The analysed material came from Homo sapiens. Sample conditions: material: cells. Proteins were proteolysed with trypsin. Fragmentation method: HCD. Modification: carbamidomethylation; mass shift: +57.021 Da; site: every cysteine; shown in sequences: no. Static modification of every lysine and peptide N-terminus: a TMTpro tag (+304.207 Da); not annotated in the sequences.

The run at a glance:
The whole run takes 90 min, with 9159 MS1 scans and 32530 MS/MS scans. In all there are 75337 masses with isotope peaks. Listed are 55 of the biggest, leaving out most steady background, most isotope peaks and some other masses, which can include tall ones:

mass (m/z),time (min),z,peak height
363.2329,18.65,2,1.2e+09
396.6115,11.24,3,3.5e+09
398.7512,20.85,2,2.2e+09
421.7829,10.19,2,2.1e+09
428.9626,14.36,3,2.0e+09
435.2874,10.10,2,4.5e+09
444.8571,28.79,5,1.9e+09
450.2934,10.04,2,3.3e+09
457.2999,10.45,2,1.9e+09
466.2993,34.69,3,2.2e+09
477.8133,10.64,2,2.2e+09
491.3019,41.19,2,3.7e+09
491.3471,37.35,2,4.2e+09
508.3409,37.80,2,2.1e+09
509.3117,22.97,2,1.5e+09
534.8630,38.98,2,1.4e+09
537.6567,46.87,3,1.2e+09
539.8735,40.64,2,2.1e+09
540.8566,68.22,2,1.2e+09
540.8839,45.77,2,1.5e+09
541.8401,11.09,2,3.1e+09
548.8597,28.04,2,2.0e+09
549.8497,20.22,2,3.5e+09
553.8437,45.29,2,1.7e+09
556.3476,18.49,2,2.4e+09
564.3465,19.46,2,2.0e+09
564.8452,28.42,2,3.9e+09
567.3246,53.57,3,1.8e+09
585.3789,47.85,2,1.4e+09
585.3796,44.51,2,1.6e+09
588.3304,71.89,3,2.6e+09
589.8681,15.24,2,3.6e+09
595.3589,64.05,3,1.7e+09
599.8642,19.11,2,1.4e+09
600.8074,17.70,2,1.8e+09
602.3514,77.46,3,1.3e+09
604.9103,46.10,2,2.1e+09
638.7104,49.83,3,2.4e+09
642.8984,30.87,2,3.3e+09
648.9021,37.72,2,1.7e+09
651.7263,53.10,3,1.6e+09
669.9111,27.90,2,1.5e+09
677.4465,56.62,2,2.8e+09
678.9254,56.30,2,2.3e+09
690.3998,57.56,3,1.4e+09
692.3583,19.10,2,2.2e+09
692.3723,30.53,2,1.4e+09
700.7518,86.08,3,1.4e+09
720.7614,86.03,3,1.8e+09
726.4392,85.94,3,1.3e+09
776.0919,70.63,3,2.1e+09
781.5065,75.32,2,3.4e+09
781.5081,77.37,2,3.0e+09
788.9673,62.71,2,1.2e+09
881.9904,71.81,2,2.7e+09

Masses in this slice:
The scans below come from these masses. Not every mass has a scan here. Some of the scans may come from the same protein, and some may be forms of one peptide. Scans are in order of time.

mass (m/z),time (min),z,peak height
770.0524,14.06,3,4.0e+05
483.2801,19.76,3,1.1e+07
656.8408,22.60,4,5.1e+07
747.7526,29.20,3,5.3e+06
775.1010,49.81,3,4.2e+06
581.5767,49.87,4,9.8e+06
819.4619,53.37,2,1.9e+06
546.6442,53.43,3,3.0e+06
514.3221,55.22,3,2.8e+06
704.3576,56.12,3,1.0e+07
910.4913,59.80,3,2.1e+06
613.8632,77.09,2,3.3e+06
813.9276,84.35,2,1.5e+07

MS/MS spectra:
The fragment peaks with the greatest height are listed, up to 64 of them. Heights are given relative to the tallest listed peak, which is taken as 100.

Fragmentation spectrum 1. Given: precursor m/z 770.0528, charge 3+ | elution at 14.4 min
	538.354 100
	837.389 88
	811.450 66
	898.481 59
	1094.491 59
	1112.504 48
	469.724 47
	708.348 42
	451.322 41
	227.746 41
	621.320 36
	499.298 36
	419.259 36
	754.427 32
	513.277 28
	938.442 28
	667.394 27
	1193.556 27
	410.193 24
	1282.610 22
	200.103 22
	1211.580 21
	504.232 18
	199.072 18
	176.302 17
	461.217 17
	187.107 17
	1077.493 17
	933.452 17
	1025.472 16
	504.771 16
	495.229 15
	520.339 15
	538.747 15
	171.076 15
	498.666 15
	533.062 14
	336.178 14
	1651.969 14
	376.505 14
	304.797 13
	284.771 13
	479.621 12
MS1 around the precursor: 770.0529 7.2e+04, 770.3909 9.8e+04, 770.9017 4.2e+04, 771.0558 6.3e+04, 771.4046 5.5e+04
Identified fragments: 451.322: y1; 538.354: y2; 667.394: y3; 754.427: y4; 811.450: y5; 898.481: y6; 621.320: b3; 708.348: b4; 837.389: b5; 938.442: b6; 1025.472: b7; 1112.504: b8; 1211.580: b9; 1282.610: b10; 520.339: y2-H2O; 504.771: y7-H2O++; 1094.491: b8-H2O; 1193.556: b9-H2O; 187.107: int SV; 200.103: int AQ
Match: SNDSETSSVAQSGSESK
Confidence: 0.99
Source protein: RANBP2-like and GRIP domain-containing protein 1 (RGPD1, P0DJD0) (or a close relative)

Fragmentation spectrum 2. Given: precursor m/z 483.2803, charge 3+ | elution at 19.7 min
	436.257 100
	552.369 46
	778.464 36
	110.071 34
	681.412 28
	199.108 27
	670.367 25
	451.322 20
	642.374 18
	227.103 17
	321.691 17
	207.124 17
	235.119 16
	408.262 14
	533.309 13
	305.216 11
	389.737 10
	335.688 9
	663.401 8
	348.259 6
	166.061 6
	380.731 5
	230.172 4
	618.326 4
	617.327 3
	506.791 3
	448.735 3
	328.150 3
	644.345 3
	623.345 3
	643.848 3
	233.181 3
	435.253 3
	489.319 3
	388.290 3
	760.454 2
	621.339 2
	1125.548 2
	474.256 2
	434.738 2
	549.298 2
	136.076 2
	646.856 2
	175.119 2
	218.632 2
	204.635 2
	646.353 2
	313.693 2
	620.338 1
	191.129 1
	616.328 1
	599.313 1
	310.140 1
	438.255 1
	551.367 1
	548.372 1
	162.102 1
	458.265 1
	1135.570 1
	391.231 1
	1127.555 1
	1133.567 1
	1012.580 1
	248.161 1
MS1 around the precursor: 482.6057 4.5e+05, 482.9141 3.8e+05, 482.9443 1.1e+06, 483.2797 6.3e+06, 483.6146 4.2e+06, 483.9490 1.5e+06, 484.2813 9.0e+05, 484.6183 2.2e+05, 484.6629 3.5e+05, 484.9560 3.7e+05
Identified fragments: 451.322: y1; 552.369: y2; 681.412: y3; 778.464: y4; 389.737: y4++; 458.265: y5++; 1012.580: y6; 506.791: y6++; 436.257: b1; 533.309: b2; 670.367: b3; 335.688: b3++; 448.735: b5++; 663.401: y3-H2O; 760.454: y4-H2O; 380.731: y4-H2O++; 408.262: a1; 642.374: a3; 199.108: int PE-CO; 207.124: int PH-CO; 227.103: int PE; 235.119: int PH; 310.140: int PET-H2O; 328.150: int PET; 110.071: immonium H; 305.216: whole tag
Match: MPHPETK
Confidence: 0.99
Source protein: Bifunctional 3'-phosphoadenosine 5'-phosphosulfate synthase 2 (PAPSS2, O95340) (or a close relative)

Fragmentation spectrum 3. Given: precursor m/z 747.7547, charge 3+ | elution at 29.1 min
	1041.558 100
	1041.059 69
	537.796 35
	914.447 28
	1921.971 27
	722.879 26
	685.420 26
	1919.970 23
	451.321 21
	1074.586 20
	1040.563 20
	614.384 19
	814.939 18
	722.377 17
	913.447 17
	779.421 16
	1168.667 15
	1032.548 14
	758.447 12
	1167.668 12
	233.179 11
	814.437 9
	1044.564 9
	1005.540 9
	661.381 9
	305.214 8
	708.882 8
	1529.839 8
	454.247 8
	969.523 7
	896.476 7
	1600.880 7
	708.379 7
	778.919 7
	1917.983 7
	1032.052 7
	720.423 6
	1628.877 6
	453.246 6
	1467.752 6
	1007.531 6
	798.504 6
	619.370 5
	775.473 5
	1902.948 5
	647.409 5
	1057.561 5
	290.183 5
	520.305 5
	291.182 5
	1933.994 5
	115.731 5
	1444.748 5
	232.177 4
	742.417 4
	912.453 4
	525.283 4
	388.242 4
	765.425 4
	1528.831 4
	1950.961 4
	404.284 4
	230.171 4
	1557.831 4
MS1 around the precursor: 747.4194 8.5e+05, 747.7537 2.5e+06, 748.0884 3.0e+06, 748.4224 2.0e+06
Identified fragments: 451.321: y1; 614.384: y2; 685.420: y3; 798.504: y4; 1167.668: y8; 520.305: b2; 619.370: b3; 775.473: b4; 388.242: b4++; 1074.586: b7; 537.796: b7++; 722.377: b11++; 778.919: b12++; 814.437: b13++; 758.447: b4-NH3; 1057.561: b7-NH3; 305.214: whole tag; 722.879: b11++ M+1; 814.939: b13++ M+1; 1168.667: y8 M+1
Match: SQVRPSDGPSQIAYK
Confidence: 0.99
Source protein: Envoplakin (EVPL, Q92817)

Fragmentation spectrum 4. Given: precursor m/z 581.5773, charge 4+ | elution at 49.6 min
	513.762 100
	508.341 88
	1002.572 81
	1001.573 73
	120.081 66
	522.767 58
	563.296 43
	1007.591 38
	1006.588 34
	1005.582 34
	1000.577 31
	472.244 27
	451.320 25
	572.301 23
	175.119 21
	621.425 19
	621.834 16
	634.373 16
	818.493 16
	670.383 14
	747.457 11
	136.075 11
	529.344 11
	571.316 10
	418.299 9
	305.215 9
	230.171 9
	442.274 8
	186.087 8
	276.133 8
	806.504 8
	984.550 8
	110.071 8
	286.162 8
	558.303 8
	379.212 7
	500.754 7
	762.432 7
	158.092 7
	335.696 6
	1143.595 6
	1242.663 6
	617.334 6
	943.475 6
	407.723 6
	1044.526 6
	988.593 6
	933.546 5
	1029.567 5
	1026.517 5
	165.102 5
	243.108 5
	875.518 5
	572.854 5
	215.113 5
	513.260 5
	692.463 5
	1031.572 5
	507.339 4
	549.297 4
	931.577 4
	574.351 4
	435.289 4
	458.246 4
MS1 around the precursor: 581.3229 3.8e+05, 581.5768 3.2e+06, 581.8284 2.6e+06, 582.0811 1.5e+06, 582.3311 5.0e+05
Identified fragments: 451.320: y1; 508.341: y2; 621.425: y3; 692.463: y4; 806.504: y6; 442.274: b1; 571.316: b2; 286.162: b2++; 670.383: b3; 335.696: b3++; 379.212: b4++; 407.723: b5++; 943.475: b6; 472.244: b6++; 1044.526: b7; 522.767: b7++; 1143.595: b8; 572.301: b8++; 1242.663: b9; 621.834: b9++; 1026.517: b7-H2O; 513.762: b7-H2O++; 563.296: b8-H2O++; 158.092: int QG-CO; 186.087: int QG; 243.108: int QGG; 276.133: int FQ; 110.071: immonium H; 120.081: immonium F; 305.215: whole tag
Match: HEVSGETVVFQGGALGK
Confidence: 0.99
Source protein: Proteasome adapter and scaffold protein ECM29 (ECPAS, Q5VYK3)

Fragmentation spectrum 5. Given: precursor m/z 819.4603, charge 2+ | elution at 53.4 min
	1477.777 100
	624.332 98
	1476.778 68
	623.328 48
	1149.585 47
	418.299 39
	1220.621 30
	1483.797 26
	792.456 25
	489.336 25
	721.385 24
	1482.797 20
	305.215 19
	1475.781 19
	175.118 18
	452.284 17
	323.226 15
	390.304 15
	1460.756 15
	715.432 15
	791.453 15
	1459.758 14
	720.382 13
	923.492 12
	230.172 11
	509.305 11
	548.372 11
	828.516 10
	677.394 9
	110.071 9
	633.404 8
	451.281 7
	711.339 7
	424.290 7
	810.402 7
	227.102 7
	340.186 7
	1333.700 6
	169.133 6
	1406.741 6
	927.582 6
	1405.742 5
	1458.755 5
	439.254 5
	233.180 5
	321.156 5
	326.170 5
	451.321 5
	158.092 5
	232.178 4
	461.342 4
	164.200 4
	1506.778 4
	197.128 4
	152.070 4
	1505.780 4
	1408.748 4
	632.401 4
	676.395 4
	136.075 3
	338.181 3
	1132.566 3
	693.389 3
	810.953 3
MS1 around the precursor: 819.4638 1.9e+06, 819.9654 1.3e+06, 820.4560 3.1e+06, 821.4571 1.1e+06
Identified fragments: 175.118: y1; 338.181: y2; 711.339: y6; 810.402: y7; 923.492: y8; 1149.585: y10; 1220.621: y11; 418.299: b1; 489.336: b2; 715.432: b4; 828.516: b5; 927.582: b6; 158.092: y1-NH3; 321.156: y2-NH3; 1132.566: y10-NH3; 390.304: a1; 461.342: a2; 810.953: prec-NH3++; 340.186: int PEI; 439.254: int PEIV; 136.075: immonium Y; 305.215: whole tag
Match: LAPEIVSASQYR
Confidence: 0.99
Source protein: Inactive tyrosine-protein kinase PRAG1 (PRAG1, Q86YV5)

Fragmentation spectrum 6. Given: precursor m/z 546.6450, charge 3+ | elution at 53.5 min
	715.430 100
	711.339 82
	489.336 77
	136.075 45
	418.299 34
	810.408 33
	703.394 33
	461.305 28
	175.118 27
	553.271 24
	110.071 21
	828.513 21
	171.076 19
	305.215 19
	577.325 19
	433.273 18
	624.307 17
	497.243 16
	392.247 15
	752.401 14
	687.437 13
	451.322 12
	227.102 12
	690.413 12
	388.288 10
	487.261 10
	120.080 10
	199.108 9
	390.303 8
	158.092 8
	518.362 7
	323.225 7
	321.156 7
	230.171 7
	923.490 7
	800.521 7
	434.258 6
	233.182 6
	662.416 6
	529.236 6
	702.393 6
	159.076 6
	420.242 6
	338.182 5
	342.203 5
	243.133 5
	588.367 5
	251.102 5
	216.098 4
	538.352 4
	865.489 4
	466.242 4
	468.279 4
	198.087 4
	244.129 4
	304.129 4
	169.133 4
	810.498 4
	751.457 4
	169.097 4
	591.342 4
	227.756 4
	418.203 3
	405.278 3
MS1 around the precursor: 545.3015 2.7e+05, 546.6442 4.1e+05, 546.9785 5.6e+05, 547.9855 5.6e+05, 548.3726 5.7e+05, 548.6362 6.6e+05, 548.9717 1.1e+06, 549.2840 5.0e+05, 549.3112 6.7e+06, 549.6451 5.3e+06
The same neutral mass as scan 5, in a different charge state and at about the same time. Recurring here: that scan's b2, b4, b5, y1, y2, y6, y7 and y8.
Identified fragments: 175.118: y1; 338.182: y2; 466.242: y3; 553.271: y4; 624.307: y5; 711.339: y6; 810.408: y7; 923.490: y8; 418.299: b1; 489.336: b2; 715.430: b4; 828.513: b5; 158.092: y1-NH3; 321.156: y2-NH3; 810.498: b5-H2O; 390.303: a1; 687.437: a4; 800.521: a5; 159.076: int SA; 169.097: int AP; 198.087: int SQ-H2O; 199.108: int PE-CO; 216.098: int SQ; 227.102: int PE; 243.133: int EI; 342.203: int EIV; 136.075: immonium Y; 305.215: whole tag
Match: LAPEIVSASQYR
Confidence: 0.99
Source protein: Inactive tyrosine-protein kinase PRAG1 (PRAG1, Q86YV5)

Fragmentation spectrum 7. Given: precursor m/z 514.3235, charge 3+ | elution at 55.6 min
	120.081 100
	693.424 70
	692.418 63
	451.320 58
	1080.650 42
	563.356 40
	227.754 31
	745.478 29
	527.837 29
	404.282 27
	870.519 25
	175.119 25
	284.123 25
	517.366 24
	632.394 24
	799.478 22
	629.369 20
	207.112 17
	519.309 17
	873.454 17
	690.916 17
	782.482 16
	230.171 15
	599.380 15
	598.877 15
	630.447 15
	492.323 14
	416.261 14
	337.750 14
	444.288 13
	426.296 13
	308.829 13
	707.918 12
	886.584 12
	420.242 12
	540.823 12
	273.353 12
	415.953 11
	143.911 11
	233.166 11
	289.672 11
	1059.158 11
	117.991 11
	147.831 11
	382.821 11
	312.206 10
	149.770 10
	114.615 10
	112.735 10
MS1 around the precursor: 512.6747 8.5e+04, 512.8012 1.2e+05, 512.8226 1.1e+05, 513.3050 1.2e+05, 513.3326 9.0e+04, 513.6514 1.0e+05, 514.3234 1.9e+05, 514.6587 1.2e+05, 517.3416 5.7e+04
Identified fragments: 175.119: y1; 416.261: y4; 629.369: y7; 799.478: y9; 870.519: y10; 1080.650: y12; 540.823: y12++; 492.323: b7++; 527.837: b8++; 563.356: b9++; 598.877: b10++; 782.482: b5-NH3; 599.380: b10++ M+1
Match: RPLAGLAAAALGR
Confidence: 0.99
Source protein: Isoform 2 of Guanylate kinase (GUK1, Q16774-2) (or a close relative)

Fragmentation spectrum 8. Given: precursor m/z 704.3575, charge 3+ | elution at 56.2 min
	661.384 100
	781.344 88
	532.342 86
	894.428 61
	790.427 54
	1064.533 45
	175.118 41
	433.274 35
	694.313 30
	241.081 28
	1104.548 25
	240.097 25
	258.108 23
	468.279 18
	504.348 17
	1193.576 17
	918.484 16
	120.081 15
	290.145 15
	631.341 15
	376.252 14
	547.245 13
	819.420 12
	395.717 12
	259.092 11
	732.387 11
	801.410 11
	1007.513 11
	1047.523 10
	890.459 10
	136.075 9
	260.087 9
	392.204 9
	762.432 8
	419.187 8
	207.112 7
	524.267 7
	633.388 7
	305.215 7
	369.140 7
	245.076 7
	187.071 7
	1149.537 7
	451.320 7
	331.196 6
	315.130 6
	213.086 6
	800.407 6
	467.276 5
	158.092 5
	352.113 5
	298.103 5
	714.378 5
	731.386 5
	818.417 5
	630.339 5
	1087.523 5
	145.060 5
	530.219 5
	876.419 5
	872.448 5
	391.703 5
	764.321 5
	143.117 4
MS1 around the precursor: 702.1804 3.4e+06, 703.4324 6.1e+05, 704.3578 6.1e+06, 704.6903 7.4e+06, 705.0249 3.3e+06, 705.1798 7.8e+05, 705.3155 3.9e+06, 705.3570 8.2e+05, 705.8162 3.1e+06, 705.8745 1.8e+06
Identified fragments: 175.118: y1; 290.145: y2; 419.187: y3; 547.245: y4; 694.313: y5; 781.344: y6; 894.428: y7; 1007.513: y8; 1064.533: y9; 1193.576: y10; 376.252: b1; 433.274: b2; 532.342: b3; 661.384: b4; 790.427: b5; 918.484: b6; 1047.523: b7; 1104.548: b8; 158.092: y1-NH3; 530.219: y4-NH3; 764.321: y6-NH3; 876.419: y7-H2O; 1087.523: b8-NH3; 504.348: a3; 633.388: a4; 762.432: a5; 187.071: int EG; 240.097: int EQ-H2O; 241.081: int EE-H2O; 245.076: int ED; 258.108: int EQ; 259.092: int EE; 315.130: int QEG; 120.081: immonium F; 305.215: whole tag
Match: AGVEEQEGLLSFQEDR
Confidence: 0.99
Source protein: Envoplakin (EVPL, Q92817)

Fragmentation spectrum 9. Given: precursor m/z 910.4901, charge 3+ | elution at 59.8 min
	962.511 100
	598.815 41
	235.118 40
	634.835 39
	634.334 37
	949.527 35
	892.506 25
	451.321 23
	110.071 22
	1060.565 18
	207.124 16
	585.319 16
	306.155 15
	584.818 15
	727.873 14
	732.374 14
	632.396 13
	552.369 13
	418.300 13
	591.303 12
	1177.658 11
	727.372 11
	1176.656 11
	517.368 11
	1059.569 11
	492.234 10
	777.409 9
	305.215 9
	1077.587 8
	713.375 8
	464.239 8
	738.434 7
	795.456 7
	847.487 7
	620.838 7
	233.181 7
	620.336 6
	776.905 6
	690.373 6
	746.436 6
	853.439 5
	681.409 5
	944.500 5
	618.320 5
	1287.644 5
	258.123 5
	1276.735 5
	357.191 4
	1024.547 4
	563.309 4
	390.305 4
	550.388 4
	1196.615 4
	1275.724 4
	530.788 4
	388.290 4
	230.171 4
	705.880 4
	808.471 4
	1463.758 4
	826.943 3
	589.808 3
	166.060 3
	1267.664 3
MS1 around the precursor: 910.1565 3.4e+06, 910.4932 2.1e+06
Identified fragments: 451.321: y1; 552.369: y2; 681.409: y3; 738.434: y4; 795.456: y5; 892.506: y6; 949.527: y7; 1077.587: y8; 1176.656: y9; 1275.724: y10; 418.300: b1; 517.368: b2; 632.396: b3; 746.436: b4; 847.487: b5; 962.511: b6; 1059.569: b7; 1196.615: b8; 598.815: b8++; 1267.664: b9; 634.334: b9++; 727.372: b10++; 776.905: b11++; 1060.565: y8-NH3; 530.788: y8-NH3++; 826.943: y13-NH3++; 944.500: b6-H2O; 589.808: b8-H2O++; 390.305: a1; 207.124: int PH-CO; 235.118: int PH; 258.123: int AW; 306.155: int PHA; 357.191: int AWV; 492.234: int PHAW; 591.303: int PHAWV; 690.373: int PHAWVV; 110.071: immonium H; 305.215: whole tag; 634.835: b9++ M+1; 727.873: b10++ M+1; 777.409: b11++ M+1; 1177.658: y9 M+1; 1276.735: y10 M+1
Match: LVDNTDPHAWVVQGPGGETK picked at isotope +1
Confidence: 0.99
Source protein: Envoplakin (EVPL, Q92817)

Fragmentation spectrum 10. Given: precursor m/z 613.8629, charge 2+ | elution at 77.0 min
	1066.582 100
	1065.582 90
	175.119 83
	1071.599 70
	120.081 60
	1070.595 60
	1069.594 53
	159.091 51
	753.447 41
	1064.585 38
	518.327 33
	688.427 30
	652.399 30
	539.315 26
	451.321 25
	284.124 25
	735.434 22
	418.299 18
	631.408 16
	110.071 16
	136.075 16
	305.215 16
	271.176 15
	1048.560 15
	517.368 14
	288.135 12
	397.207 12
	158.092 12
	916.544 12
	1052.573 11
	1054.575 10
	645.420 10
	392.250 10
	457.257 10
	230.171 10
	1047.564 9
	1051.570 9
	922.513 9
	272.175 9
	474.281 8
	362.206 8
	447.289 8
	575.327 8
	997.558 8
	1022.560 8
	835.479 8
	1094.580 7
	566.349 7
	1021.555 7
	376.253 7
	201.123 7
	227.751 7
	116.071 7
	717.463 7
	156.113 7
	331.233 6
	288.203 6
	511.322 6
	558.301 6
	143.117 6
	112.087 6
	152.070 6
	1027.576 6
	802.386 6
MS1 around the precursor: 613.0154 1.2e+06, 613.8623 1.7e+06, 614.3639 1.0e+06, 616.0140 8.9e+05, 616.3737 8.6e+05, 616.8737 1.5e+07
Identified fragments: 175.119: y1; 288.203: y2; 474.281: y3; 575.327: y4; 688.427: y5; 835.479: y6; 392.250: b1; 539.315: b2; 652.399: b3; 753.447: b4; 158.092: y1-NH3; 271.176: y2-NH3; 457.257: y3-NH3; 558.301: y4-NH3; 735.434: b4-H2O; 511.322: a2; 362.206: int FIT; 112.087: immonium R-NH3; 120.081: immonium F; 159.091: immonium W; 305.215: whole tag
Match: SFITWLR
Confidence: 0.99
Source protein: Protein transport protein Sec24B (SEC24B, O95487)

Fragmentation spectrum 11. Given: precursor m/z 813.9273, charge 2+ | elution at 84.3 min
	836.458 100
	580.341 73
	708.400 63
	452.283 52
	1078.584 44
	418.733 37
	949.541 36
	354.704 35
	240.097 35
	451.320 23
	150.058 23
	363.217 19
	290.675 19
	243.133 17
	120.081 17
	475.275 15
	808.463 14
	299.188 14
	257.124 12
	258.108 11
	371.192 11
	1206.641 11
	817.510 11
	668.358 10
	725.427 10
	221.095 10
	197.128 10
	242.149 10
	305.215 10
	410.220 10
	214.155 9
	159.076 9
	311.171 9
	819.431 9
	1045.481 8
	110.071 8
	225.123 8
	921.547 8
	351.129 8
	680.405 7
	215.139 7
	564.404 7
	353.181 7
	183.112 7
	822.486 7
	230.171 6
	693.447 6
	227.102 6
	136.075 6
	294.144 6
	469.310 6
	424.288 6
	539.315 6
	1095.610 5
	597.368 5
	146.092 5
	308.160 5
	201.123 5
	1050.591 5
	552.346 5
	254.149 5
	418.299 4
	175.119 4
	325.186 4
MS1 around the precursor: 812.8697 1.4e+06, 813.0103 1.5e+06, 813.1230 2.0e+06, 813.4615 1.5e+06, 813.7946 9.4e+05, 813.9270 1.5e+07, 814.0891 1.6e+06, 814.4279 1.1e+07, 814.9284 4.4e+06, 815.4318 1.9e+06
Identified fragments: 150.058: y1; 221.095: y2; 452.283: b1; 580.341: b2; 708.400: b3; 836.458: b4; 949.541: b5; 1078.584: b6; 1206.641: b7; 819.431: b4-NH3; 424.288: a1; 552.346: a2; 680.405: a3; 808.463: a4; 921.547: a5; 1050.591: a6; 159.076: int SA; 183.112: int LS-H2O; 201.123: int LS; 214.155: int QL-CO; 215.139: int LE-CO; 225.123: int LE-H2O; 240.097: int EQ-H2O; 242.149: int QL; 243.133: int LE; 257.124: int QQ; 258.108: int EQ; 353.181: int QLE-H2O; 371.192: int QLE; 120.081: immonium F; 305.215: whole tag
Match: FQQQLEQLSAM
Confidence: 0.99
Source protein: Ubiquilin-1 (UBQLN1, Q9UMX0)

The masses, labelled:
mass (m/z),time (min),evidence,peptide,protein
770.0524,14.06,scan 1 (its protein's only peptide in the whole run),SNDSETSSVAQSGSESK,RGPD1 (or a close relative) (rests on one peptide)
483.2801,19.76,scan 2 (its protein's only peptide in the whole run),MPHPETK,PAPSS2 (or a close relative) (rests on one peptide)
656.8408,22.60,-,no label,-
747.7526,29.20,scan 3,SQVRPSDGPSQIAYK,EVPL
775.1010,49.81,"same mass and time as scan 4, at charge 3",HEVSGETVVFQGGALGK,ECPAS
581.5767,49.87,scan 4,HEVSGETVVFQGGALGK,ECPAS
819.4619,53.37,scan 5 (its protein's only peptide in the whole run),LAPEIVSASQYR,PRAG1 (rests on one peptide)
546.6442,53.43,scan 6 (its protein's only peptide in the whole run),LAPEIVSASQYR,PRAG1 (rests on one peptide)
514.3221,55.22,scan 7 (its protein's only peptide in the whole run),RPLAGLAAAALGR,GUK1 (or a close relative) (rests on one peptide)
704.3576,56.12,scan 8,AGVEEQEGLLSFQEDR,EVPL
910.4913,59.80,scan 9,LVDNTDPHAWVVQGPGGETK picked at isotope +1,EVPL
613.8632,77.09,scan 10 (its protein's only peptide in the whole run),SFITWLR,SEC24B (rests on one peptide)
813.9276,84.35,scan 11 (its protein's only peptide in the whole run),FQQQLEQLSAM,UBQLN1 (rests on one peptide)

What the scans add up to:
- Scans 3, 8 and 9: 3 peptides of Envoplakin (EVPL, Q92817). These scans cover residues 439-458, 772-786 and 1414-1429 of its 2033 residues.